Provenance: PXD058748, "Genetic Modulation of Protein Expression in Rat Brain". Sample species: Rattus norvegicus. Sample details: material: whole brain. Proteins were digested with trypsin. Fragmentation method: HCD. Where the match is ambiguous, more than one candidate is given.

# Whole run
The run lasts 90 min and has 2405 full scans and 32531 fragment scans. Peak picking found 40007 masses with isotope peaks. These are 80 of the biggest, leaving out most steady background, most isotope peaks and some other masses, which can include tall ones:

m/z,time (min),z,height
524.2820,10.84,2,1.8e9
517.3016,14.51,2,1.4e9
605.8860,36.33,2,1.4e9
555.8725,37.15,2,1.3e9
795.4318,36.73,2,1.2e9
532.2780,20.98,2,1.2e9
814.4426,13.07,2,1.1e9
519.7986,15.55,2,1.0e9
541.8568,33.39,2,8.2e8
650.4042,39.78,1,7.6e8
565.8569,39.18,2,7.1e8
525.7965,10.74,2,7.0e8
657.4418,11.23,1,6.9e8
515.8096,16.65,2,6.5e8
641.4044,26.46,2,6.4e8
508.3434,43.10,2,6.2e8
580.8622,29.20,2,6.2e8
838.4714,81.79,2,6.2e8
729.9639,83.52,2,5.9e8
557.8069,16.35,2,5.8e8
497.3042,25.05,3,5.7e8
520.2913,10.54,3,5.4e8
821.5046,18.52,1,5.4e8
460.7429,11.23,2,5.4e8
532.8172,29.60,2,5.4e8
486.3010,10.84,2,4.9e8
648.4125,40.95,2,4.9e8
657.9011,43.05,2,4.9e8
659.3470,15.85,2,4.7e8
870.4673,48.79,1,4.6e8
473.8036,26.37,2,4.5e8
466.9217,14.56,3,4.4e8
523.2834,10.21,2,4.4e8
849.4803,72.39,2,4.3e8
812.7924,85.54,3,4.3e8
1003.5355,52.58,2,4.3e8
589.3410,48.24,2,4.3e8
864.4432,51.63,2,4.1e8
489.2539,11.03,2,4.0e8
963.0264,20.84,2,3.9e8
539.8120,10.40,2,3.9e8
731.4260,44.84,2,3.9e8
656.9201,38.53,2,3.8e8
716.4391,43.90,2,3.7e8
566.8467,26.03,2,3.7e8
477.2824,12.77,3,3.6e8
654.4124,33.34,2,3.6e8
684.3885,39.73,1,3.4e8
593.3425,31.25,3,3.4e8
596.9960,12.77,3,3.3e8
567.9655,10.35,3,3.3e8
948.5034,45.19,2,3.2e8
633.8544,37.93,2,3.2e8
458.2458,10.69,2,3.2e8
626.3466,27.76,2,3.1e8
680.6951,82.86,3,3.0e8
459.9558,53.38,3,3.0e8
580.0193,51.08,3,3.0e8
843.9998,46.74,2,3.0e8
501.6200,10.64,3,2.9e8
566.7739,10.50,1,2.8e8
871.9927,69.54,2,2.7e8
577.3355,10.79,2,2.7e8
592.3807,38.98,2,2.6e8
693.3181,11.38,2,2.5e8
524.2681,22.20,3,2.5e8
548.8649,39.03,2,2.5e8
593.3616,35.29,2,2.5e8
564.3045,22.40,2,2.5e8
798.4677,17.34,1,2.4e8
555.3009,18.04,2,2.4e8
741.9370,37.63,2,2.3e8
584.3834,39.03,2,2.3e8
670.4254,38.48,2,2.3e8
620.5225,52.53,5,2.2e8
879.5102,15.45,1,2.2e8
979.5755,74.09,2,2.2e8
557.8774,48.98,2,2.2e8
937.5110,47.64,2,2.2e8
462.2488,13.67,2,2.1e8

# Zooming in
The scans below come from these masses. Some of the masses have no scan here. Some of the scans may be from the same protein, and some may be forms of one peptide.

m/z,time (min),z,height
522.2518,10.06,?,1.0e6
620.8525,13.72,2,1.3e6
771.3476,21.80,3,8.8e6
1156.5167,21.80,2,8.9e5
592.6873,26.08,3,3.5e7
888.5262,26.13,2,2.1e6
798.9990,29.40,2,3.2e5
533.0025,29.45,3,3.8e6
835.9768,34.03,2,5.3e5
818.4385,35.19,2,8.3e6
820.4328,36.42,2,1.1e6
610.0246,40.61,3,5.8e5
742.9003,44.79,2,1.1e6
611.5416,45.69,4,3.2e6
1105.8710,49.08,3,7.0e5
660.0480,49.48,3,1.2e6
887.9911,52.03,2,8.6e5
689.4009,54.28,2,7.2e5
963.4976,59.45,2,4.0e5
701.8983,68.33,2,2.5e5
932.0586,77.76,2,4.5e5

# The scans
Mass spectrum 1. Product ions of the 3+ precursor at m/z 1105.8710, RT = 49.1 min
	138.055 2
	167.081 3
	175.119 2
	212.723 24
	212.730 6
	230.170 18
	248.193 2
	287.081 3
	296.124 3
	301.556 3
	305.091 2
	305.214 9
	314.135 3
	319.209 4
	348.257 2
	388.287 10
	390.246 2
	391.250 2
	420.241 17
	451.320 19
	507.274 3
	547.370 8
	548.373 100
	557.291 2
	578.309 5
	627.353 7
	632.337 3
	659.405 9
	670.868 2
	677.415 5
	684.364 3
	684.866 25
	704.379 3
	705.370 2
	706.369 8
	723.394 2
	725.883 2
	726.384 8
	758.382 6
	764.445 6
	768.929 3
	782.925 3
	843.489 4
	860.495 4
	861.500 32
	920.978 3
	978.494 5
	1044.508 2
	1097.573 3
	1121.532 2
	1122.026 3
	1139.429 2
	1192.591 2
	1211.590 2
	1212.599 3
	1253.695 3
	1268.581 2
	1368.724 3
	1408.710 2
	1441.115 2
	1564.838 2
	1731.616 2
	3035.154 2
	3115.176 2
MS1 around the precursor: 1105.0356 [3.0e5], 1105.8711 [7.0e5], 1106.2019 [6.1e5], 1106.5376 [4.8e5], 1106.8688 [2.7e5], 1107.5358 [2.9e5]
Likeliest peptide: (+304.21)-DSAQK(+304.21)DDM(+15.99)IFEDC(+57.02)GSMPSEPK(+304.21)
Confidence: high, 95%
Next best: none in contention
Labelled peaks:
- y1, 451.320
- y2, 548.373
- y3, 677.415
- y4, 764.445
- y5, 861.500
- b1, 420.241
- b2, 507.274
- b3, 578.309
- b4, 706.369
- b6, 1253.695
- b6++, 627.353
- b7, 1368.724
- b7++, 684.866
- b8++, 758.382
- y3-H2O, 659.405
- y5-H2O, 843.489
- b9-CH4SO, 1564.838
- internal C(+57.02)GS-H2O, 287.081
- internal PSE-H2O, 296.124
- internal C(+57.02)GS, 305.091
- internal PSE, 314.135
- cleaved tag, 305.214

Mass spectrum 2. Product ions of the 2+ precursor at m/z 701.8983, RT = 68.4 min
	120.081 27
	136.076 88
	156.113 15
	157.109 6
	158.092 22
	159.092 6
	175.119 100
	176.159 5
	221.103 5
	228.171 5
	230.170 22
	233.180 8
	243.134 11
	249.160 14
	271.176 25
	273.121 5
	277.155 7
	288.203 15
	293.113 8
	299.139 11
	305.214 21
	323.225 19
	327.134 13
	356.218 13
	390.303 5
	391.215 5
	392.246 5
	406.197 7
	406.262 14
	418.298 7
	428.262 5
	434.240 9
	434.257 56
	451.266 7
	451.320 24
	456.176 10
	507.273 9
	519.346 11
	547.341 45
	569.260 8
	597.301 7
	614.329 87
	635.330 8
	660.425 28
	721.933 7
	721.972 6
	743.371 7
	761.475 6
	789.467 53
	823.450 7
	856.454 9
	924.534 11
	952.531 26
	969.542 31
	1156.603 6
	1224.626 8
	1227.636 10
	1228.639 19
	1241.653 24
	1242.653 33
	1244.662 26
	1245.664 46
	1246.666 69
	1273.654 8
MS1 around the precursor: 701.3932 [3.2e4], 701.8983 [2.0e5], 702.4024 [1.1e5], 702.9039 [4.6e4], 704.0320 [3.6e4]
Likeliest peptide: (+304.21)-EIIEYYLR
Confidence: very high, 99%
Next best: none in contention
Labelled peaks:
- y1, 175.119
- y2, 288.203
- y3, 451.266
- y4, 614.329
- y5, 743.371
- y6, 856.454
- y7, 969.542
- b1, 434.257
- b2, 547.341
- b3, 660.425
- b4, 789.467
- b5, 952.531
- y1-H2O, 157.109
- y1-NH3, 158.092
- y2-NH3, 271.176
- y3-NH3, 434.240
- y4-NH3, 597.301
- a1, 406.262
- a2, 519.346
- a4, 761.475
- a5, 924.534
- internal IE, 243.134
- internal YL-CO, 249.160
- internal YL, 277.155
- internal EY, 293.113
- internal YY-CO, 299.139
- internal YY, 327.134
- internal IIE, 356.218
- internal IEY, 406.197
- internal EYY, 456.176
- internal IEYY, 569.260
- imm Y, 136.076
- cleaved tag, 305.214

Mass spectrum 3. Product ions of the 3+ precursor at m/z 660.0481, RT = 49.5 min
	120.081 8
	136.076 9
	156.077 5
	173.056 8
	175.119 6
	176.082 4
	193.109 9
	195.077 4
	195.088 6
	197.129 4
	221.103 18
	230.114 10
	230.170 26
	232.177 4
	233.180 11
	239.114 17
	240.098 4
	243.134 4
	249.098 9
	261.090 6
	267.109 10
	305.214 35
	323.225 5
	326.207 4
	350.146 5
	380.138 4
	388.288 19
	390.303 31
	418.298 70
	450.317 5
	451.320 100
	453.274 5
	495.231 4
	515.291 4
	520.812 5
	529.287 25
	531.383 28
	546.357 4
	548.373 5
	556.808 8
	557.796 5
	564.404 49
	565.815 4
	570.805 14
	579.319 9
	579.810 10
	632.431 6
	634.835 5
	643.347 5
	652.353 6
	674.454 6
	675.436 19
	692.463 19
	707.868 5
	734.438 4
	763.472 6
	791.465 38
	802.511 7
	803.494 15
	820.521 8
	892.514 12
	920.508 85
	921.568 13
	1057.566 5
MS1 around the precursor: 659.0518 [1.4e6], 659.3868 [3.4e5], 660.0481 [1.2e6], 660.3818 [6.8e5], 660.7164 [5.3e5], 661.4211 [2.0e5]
Likeliest peptide: (+304.21)-ILEMEHTQQLK(+304.21)
Confidence: very high, 99%
Next best: none in contention
Labelled peaks:
- y1, 451.320
- y2, 564.404
- y3, 692.463
- y4, 820.521
- y5, 921.568
- b1, 418.298
- b2, 531.383
- b4, 791.465
- b5, 920.508
- b6, 1057.566
- b6++, 529.287
- b7++, 579.810
- b9++, 707.868
- y3-H2O, 674.454
- y3-NH3, 675.436
- y4-H2O, 802.511
- y4-NH3, 803.494
- y6-H2O++, 520.812
- b7-H2O++, 570.805
- b8-H2O++, 634.835
- a1, 390.303
- a3, 632.431
- a4, 763.472
- a5, 892.514
- internal HT-H2O, 221.103
- internal TQ, 230.114
- internal HT, 239.114
- internal LE, 243.134
- internal EH-H2O, 249.098
- internal EM, 261.090
- internal EH, 267.109
- internal HTQQ, 495.231
- cleaved tag, 305.214

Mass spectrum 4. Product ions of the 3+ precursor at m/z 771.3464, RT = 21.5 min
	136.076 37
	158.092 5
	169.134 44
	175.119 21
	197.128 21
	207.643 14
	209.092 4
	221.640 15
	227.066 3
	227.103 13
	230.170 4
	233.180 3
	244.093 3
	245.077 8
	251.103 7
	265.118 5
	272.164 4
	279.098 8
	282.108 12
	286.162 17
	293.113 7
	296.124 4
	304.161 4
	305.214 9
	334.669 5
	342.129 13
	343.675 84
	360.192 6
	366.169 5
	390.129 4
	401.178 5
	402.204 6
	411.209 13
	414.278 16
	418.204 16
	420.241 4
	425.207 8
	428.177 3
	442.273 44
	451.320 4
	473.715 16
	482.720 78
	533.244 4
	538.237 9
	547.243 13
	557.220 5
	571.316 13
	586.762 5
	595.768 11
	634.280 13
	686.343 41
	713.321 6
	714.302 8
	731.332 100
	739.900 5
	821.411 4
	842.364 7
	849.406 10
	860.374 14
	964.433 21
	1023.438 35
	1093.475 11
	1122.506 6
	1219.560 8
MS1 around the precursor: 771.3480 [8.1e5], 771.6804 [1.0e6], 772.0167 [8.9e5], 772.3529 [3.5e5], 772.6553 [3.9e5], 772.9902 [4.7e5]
Likeliest peptide: (+304.21)-HEDYDEPVYEPSENER
Confidence: very high, 99%
Next best: none in contention
Labelled peaks:
- y1, 175.119
- y2, 304.161
- y3, 418.204
- y4, 547.243
- y5, 634.280
- y6, 731.332
- y6++, 366.169
- y7, 860.374
- y8, 1023.438
- y9, 1122.506
- y10, 1219.560
- b1, 442.273
- b1++, 221.640
- b2, 571.316
- b2++, 286.162
- b3, 686.343
- b3++, 343.675
- b4, 849.406
- b4++, 425.207
- b5, 964.433
- b5++, 482.720
- b6, 1093.475
- b7++, 595.768
- y1-NH3, 158.092
- y3-NH3, 401.178
- y4-H2O++, 265.118
- y6-H2O, 713.321
- y6-NH3, 714.302
- y7-H2O, 842.364
- b3-H2O++, 334.669
- b5-H2O++, 473.715
- b6-H2O++, 538.237
- b7-H2O++, 586.762
- a1, 414.278
- a4, 821.411
- internal PV-CO, 169.134
- internal PV, 197.128
- internal EP-H2O, 209.092
- internal ED-H2O, 227.066
- internal EP, 227.103
- internal EN, 244.093
- internal ED, 245.077
- internal DY-CO, 251.103
- internal DY, 279.098
- internal YE, 293.113
- internal DEP, 342.129
- internal PVY, 360.192
- internal PSEN, 428.177
- internal PSENE, 557.220
- imm Y, 136.076
- cleaved tag, 305.214

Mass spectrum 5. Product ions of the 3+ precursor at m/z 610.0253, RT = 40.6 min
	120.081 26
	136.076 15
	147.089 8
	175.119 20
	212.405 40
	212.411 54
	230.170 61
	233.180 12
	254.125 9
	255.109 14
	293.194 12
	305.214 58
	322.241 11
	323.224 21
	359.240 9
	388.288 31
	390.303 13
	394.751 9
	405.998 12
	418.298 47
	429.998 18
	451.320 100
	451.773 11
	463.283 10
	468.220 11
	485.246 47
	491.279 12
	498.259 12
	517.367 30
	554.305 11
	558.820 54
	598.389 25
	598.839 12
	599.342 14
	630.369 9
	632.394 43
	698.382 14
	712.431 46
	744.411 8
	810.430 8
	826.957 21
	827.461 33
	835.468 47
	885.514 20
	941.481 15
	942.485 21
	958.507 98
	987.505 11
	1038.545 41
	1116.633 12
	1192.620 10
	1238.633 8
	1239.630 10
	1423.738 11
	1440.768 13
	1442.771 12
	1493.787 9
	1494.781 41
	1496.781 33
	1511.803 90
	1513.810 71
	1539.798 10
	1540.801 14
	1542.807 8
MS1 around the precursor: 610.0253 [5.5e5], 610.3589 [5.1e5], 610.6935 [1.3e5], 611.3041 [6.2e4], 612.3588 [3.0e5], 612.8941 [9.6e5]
Likeliest peptide: (+304.21)-LVDRNVDNFK(+304.21)
Confidence: very high, 99%
Next best: none in contention
Labelled peaks:
- y1, 451.320
- y2, 598.389
- y3, 712.431
- y4, 827.461
- y7++, 598.839
- b1, 418.298
- b2, 517.367
- b3, 632.394
- b4++, 394.751
- b5++, 451.773
- b7, 1116.633
- b7++, 558.820
- y4-NH3, 810.430
- b5-NH3, 885.514
- a1, 390.303
- internal VDRN, 485.246
- imm F, 120.081
- cleaved tag, 305.214
- y7++ 13C, 599.342

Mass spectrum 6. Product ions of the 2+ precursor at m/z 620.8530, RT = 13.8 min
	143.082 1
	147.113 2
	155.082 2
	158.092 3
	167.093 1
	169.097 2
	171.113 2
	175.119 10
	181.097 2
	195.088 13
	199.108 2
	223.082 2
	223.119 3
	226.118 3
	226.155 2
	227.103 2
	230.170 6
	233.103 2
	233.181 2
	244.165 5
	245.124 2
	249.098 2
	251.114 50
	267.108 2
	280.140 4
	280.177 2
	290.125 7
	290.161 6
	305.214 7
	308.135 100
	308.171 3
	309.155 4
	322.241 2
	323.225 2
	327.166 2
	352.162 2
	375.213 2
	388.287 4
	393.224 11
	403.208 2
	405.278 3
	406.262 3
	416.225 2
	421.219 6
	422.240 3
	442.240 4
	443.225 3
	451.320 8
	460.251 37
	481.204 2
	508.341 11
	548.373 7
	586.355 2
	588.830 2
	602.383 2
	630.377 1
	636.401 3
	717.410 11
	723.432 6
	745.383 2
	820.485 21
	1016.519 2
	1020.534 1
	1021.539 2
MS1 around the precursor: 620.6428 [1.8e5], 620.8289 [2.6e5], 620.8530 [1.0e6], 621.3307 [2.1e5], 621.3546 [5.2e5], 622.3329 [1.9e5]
Likeliest peptide: (+42.01)-AHGIPSQGK(+304.21)
Confidence: very high, 99%
Next best: none in contention
Labelled peaks:
- y1, 451.320
- y2, 508.341
- y3, 636.401
- y4, 723.432
- y5, 820.485
- b2, 251.114
- b3, 308.135
- b4, 421.219
- b2-H2O, 233.103
- b3-H2O, 290.125
- b4-H2O, 403.208
- a2, 223.119
- a3, 280.140
- a4, 393.224
- internal HG-CO, 167.093
- internal GI, 171.113
- internal HG, 195.088
- internal HGI, 308.171
- cleaved tag, 305.214

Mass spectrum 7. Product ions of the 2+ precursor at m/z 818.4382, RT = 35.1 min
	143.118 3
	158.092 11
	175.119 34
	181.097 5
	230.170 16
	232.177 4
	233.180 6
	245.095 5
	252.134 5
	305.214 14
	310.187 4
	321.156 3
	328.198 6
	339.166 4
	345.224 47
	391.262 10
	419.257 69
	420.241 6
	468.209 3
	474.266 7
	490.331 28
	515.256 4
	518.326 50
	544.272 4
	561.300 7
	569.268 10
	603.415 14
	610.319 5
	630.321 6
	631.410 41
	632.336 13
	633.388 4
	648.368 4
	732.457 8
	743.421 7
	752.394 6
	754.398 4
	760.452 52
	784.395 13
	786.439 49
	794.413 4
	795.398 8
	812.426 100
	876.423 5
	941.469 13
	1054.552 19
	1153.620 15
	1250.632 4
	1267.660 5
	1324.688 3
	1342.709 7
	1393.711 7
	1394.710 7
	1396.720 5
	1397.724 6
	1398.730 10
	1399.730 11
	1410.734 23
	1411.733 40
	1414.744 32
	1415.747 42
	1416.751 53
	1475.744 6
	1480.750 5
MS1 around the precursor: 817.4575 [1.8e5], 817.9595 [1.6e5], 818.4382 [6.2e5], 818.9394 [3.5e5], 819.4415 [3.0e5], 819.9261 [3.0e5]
Likeliest peptide: (+304.21)-NVIEPM(+15.99)ASEGLR
Confidence: very high, 99%
Next best: none in contention
Labelled peaks:
- y1, 175.119
- y3, 345.224
- y4, 474.266
- y5, 561.300
- y6, 632.336
- y8, 876.423
- b1, 419.257
- b2, 518.326
- b3, 631.410
- b4, 760.452
- y1-NH3, 158.092
- y3-NH3, 328.198
- y5-NH3, 544.272
- y8-CH4SO, 812.426
- y9-CH4SO, 941.469
- y10-CH4SO, 1054.552
- y11-CH4SO, 1153.620
- b4-NH3, 743.421
- a1, 391.262
- a2, 490.331
- a3, 603.415
- a4, 732.457
- p-CH4SO++, 786.439
- cleaved tag, 305.214

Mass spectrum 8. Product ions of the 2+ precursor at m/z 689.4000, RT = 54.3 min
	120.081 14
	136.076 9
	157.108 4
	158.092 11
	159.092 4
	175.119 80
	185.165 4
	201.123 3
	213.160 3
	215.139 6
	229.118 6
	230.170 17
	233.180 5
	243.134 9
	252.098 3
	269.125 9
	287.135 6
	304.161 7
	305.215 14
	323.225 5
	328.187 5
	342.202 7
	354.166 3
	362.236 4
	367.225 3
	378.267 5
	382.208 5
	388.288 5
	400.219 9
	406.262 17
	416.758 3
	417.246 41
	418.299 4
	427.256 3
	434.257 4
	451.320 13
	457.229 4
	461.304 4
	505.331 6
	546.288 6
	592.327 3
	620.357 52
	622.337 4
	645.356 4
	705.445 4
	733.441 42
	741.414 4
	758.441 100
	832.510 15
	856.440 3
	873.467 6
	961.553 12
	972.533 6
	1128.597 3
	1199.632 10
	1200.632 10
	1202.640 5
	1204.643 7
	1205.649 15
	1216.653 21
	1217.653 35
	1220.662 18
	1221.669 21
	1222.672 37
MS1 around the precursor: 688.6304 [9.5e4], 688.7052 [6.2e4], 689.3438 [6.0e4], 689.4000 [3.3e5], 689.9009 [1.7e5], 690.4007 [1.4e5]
Likeliest peptide: (+304.21)-TVDLVELER
Confidence: very high, 99%
Next best: none in contention
Labelled peaks:
- y1, 175.119
- y2, 304.161
- y3, 417.246
- y4, 546.288
- y5, 645.356
- y6, 758.441
- y7, 873.467
- y8, 972.533
- b1, 406.262
- b2, 505.331
- b3, 620.357
- b4, 733.441
- b5, 832.510
- b6, 961.553
- y1-H2O, 157.108
- y1-NH3, 158.092
- y2-NH3, 287.135
- y3-NH3, 400.219
- y6-NH3, 741.414
- y7-NH3, 856.440
- a1, 378.267
- a4, 705.445
- internal LV-CO, 185.165
- internal DL-CO, 201.123
- internal LV, 213.160
- internal EL-CO, 215.139
- internal DL, 229.118
- internal EL, 243.134
- internal VDL, 328.187
- internal LVE, 342.202
- internal VDLV, 427.256
- internal DLVE, 457.229
- cleaved tag, 305.215

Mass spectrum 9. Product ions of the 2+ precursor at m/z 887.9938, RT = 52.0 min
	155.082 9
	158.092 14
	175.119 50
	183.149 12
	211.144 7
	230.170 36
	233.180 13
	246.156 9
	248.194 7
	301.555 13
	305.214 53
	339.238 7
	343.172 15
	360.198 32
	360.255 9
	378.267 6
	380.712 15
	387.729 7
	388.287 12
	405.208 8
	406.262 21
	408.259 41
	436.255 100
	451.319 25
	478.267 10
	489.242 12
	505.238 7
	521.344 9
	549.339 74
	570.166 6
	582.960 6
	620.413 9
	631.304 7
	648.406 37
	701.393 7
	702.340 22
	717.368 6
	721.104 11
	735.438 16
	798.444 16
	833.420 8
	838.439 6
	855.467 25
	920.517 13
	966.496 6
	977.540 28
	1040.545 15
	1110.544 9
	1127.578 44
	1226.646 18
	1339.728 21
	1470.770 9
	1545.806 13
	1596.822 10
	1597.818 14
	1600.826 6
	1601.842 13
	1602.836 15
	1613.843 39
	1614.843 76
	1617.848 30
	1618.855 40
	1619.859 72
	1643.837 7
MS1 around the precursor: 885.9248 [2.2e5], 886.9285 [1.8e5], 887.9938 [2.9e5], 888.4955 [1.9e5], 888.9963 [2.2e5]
Likeliest peptide: (+304.21)-MLVSGQGPLVENAR
Confidence: very high, 99%
Next best: none in contention
Labelled peaks:
- y1, 175.119
- y2, 246.156
- y3, 360.198
- y4, 489.242
- y6, 701.393
- y7, 798.444
- y8, 855.467
- y10, 1040.545
- y11, 1127.578
- y12, 1226.646
- y13, 1339.728
- b1, 436.255
- b2, 549.339
- b3, 648.406
- b4, 735.438
- b6, 920.517
- b7, 977.540
- y1-NH3, 158.092
- y3-NH3, 343.172
- y8-NH3, 838.439
- y9-NH3, 966.496
- y11-NH3, 1110.544
- a1, 408.259
- a2, 521.344
- a3, 620.413
- internal GP, 155.082
- internal PL-CO, 183.149
- internal PL, 211.144
- cleaved tag, 305.214

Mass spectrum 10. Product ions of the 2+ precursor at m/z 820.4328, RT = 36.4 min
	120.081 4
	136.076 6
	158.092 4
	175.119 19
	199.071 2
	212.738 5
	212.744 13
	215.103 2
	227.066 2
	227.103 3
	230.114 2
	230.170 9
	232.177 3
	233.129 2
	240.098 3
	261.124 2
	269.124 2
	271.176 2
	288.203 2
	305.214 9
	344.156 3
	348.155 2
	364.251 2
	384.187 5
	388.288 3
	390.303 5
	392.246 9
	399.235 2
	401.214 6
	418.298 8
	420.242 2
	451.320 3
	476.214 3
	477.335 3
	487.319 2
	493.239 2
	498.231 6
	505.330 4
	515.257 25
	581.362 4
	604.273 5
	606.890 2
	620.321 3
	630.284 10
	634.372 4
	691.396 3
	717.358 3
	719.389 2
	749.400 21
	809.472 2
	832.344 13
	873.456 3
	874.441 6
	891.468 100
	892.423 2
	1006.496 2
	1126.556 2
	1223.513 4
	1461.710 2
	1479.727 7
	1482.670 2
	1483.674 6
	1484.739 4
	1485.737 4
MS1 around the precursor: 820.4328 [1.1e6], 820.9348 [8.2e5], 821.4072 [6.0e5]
Likeliest peptide: (+304.21)-SLEDPYSQQIR
Confidence: very high, 99%
Next best: none in contention
Labelled peaks:
- y1, 175.119
- y2, 288.203
- y7, 891.468
- y8, 1006.496
- b1, 392.246
- b2, 505.330
- b3, 634.372
- b4, 749.400
- y1-NH3, 158.092
- y2-NH3, 271.176
- y3-NH3, 399.235
- y7-H2O, 873.456
- y7-NH3, 874.441
- b2-H2O, 487.319
- a1, 364.251
- a2, 477.335
- internal PY-CO, 233.129
- internal PY, 261.124
- internal SQQ, 344.156
- internal PYS, 348.155
- internal PYSQ, 476.214
- internal PYSQQ, 604.273
- internal PYSQQI, 717.358
- imm Y, 136.076
- cleaved tag, 305.214

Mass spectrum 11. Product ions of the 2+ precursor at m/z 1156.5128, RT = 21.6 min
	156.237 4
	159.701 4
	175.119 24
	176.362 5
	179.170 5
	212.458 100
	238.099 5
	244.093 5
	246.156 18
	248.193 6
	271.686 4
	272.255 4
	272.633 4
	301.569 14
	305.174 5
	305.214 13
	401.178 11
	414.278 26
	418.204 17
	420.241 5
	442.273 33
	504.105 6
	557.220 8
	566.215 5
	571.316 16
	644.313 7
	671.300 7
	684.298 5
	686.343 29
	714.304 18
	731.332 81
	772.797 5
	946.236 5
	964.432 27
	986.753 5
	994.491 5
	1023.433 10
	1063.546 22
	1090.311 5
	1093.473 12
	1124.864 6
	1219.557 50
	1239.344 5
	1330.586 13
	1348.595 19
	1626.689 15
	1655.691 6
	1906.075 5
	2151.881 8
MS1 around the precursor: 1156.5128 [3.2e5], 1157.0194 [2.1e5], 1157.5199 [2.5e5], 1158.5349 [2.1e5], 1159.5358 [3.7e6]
Same neutral mass as scan 4, at another charge and at about the same time. Recurring here: that scan's b3, b5, b6, y1, y3, y6, y8 and y10.
Likeliest peptide: (+304.21)-HEDYDEPVYEPSENER
Confidence: very high, 99%
Next best: none in contention
Labelled peaks:
- y1, 175.119
- y3, 418.204
- y6, 731.332
- y8, 1023.433
- y10, 1219.557
- y11, 1348.595
- y13, 1626.689
- b1, 442.273
- b2, 571.316
- b3, 686.343
- b5, 964.432
- b6, 1093.473
- y3-NH3, 401.178
- y6-NH3, 714.304
- y11-H2O, 1330.586
- a1, 414.278
- internal EN, 244.093
- internal PSENE, 557.220
- cleaved tag, 305.214

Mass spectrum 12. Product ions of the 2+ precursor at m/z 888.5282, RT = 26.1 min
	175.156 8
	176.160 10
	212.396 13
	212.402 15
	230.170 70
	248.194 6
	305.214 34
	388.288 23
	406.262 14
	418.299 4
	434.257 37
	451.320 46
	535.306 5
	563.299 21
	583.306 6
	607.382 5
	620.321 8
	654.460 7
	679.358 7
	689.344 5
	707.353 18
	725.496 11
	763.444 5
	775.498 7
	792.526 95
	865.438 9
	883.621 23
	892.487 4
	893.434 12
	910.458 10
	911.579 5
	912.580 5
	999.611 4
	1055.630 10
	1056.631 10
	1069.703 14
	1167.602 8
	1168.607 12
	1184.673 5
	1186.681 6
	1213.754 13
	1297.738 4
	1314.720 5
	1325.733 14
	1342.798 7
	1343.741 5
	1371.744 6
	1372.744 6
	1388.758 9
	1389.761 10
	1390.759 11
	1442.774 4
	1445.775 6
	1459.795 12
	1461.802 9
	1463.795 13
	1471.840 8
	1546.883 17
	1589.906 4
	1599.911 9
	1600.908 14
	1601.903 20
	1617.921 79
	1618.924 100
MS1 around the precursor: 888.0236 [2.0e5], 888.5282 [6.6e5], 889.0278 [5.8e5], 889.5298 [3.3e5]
Likeliest peptide: (+304.21)-EEGSWK(+304.21)K(+304.21)
Confidence: very high, 99%
Next best: none in contention
Labelled peaks:
- y1, 451.320
- y2, 883.621
- y3, 1069.703
- y5, 1213.754
- y5++, 607.382
- y6, 1342.798
- b1, 434.257
- b2, 563.299
- b3, 620.321
- b4, 707.353
- b5, 893.434
- b6, 1325.733
- b4-H2O, 689.344
- a1, 406.262
- a2, 535.306
- a4, 679.358
- a5, 865.438
- a6, 1297.738
- internal GSWK(+304.21), 763.444
- cleaved tag, 305.214

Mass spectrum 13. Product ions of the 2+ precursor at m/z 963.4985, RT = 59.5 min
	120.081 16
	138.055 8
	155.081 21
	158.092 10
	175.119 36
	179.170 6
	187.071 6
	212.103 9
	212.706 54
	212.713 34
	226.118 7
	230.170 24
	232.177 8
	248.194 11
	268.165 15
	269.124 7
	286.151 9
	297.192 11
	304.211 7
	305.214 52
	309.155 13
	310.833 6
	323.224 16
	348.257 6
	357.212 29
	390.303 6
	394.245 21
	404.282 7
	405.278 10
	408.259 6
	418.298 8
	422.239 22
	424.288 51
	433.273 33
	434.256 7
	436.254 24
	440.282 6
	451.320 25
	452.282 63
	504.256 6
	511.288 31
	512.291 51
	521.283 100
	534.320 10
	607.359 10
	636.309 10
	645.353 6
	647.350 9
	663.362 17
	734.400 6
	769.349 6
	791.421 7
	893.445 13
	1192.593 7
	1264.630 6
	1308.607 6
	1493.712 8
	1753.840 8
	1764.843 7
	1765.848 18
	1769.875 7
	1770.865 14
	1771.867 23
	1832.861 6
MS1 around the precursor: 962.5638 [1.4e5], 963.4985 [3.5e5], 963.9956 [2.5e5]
Likeliest peptide: (+304.21)-QTEAGLESAVDAFQR
Confidence: very high, 99%
Next best: none in contention
Labelled peaks:
- y1, 175.119
- y4, 521.283
- y5, 636.309
- y8, 893.445
- y11, 1192.593
- y14, 1493.712
- b1, 433.273
- b2, 534.320
- b3, 663.362
- b4, 734.400
- b5, 791.421
- y1-NH3, 158.092
- y2-NH3, 286.151
- y4-NH3, 504.256
- b3-H2O, 645.353
- a1, 405.278
- imm F, 120.081
- cleaved tag, 305.214

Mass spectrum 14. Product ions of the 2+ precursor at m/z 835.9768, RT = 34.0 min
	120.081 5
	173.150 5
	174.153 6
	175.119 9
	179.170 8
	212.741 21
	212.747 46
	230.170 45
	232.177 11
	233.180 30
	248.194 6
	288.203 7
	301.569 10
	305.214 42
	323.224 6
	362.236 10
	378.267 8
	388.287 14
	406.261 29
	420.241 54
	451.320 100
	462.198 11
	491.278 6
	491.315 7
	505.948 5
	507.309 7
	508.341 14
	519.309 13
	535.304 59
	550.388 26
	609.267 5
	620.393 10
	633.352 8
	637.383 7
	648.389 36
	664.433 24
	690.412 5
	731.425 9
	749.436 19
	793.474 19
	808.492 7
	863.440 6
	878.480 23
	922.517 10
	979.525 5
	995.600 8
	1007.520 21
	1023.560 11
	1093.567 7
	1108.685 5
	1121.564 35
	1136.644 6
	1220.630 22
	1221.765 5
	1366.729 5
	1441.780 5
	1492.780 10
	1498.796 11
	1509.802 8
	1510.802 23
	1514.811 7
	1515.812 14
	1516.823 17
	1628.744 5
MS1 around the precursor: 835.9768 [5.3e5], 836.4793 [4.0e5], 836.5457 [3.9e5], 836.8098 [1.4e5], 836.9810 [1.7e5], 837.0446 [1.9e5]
Likeliest peptide: (+304.21)-TIETEENVK(+304.21)
Confidence: low, 40%
Next best: (+304.21)-TIETEEVNK(+304.21), very low, 25%; (+304.21)-TEITEEVNK(+304.21), very low, 5%
The peaks leave doubt about the order of one residue pair.
Labelled peaks for the leading candidate:
- y1, 451.320
- y2, 550.388
- y3, 664.433
- y4, 793.474
- y5, 922.517
- y6, 1023.560
- y8++, 633.352
- b1, 406.261
- b3, 648.389
- b4, 749.436
- b5, 878.480
- b6, 1007.520
- b7, 1121.564
- b8, 1220.630
- b4-H2O, 731.425
- a1, 378.267
- a3, 620.393
- a6, 979.525
- a7, 1093.567
- cleaved tag, 305.214

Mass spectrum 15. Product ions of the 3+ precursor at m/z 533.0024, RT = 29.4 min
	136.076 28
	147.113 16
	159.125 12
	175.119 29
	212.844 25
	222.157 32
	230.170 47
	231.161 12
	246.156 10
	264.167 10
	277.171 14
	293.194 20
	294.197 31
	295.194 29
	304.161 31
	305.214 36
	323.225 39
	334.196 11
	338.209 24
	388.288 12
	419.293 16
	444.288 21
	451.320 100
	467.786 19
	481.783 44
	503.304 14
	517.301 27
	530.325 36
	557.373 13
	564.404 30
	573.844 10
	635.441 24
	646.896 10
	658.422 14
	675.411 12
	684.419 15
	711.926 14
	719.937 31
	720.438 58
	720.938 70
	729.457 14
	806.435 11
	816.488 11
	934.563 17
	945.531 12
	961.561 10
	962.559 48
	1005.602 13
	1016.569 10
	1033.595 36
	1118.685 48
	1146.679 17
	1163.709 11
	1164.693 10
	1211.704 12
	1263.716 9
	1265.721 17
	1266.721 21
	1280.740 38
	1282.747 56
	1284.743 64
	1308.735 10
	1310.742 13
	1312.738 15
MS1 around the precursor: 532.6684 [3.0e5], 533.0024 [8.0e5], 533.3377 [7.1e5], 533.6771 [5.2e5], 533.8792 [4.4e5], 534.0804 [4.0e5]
Likeliest peptide: (+304.21)-RITASEALK(+304.21)
Confidence: very high, 99%
Next best: none in contention
Labelled peaks:
- y1, 451.320
- y2, 564.404
- y3, 635.441
- b1++, 231.161
- b6, 962.559
- b6++, 481.783
- b7, 1033.595
- b7++, 517.301
- b8, 1146.679
- b8++, 573.844
- b2-NH3, 557.373
- b3-NH3, 658.422
- b4-NH3, 729.457
- b5-NH3, 816.488
- b6-NH3, 945.531
- b7-NH3, 1016.569
- a6, 934.563
- a7, 1005.602
- a8, 1118.685
- cleaved tag, 305.214

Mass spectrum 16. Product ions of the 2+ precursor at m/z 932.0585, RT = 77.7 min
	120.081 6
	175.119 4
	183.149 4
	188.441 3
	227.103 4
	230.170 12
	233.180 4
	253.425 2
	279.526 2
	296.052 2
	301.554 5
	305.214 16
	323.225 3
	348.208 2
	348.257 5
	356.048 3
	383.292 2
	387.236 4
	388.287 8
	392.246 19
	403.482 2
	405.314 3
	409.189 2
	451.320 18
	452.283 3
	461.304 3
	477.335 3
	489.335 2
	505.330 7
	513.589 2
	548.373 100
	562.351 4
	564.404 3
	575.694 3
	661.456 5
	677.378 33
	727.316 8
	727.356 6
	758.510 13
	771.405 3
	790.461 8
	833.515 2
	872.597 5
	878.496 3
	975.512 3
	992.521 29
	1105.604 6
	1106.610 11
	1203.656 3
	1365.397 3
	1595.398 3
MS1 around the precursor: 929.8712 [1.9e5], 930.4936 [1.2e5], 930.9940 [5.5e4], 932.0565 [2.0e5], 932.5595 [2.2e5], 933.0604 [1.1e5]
Likeliest peptide: (+304.21)-SLGDISDIPLPK(+304.21)
Confidence: very high, 99%
Next best: none in contention
Labelled peaks:
- y1, 451.320
- y2, 548.373
- y3, 661.456
- y4, 758.510
- b1, 392.246
- b2, 505.330
- b3, 562.351
- b4, 677.378
- b5, 790.461
- b7, 992.521
- b8, 1105.604
- a2, 477.335
- cleaved tag, 305.214

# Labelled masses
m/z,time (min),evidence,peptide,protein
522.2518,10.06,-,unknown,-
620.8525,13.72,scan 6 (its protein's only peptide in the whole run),(+42.01)-AHGIPSQGK(+304.21),Mpped2 (rests on one peptide)
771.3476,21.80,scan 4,(+304.21)-HEDYDEPVYEPSENER,Asph
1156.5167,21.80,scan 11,(+304.21)-HEDYDEPVYEPSENER,Asph
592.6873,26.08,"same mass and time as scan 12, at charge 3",(+304.21)-EEGSWK(+304.21)K(+304.21),Atp1b1
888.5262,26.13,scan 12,(+304.21)-EEGSWK(+304.21)K(+304.21),Atp1b1
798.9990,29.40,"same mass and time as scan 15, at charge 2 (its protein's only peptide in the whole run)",(+304.21)-RITASEALK(+304.21),Camk2d (rests on one peptide)
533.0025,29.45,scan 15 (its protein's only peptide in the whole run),(+304.21)-RITASEALK(+304.21),Camk2d (rests on one peptide)
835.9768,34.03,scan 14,(+304.21)-TIETEENVK(+304.21) (only a guess),-
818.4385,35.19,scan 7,(+304.21)-NVIEPM(+15.99)ASEGLR,Atp2b4
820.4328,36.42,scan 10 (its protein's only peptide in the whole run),(+304.21)-SLEDPYSQQIR,Ints7 (rests on one peptide)
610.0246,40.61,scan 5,(+304.21)-LVDRNVDNFK(+304.21),Itih3
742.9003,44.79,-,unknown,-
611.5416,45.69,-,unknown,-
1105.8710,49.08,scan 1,(+304.21)-DSAQK(+304.21)DDM(+15.99)IFEDC(+57.02)GSMPSEPK(+304.21),Atp1b1
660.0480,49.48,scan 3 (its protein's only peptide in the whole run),(+304.21)-ILEMEHTQQLK(+304.21),Dtnbp1 (rests on one peptide)
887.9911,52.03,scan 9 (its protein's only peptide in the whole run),(+304.21)-MLVSGQGPLVENAR,Hdhd5 (rests on one peptide)
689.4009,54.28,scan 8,(+304.21)-TVDLVELER,Pmpca
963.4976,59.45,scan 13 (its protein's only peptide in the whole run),(+304.21)-QTEAGLESAVDAFQR,Rhpn2 (rests on one peptide)
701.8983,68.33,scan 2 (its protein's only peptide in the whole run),(+304.21)-EIIEYYLR,Sec14l1 (rests on one peptide)
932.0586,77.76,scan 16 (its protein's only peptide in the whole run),(+304.21)-SLGDISDIPLPK(+304.21),Unkl (rests on one peptide)

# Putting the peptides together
- Scans 1 and 12: 2 peptides of Sodium/potassium-transporting ATPase subunit beta-1 (Atp1b1, P07340). These scans cover residues 8-14 and 114-134 of its 304 residues.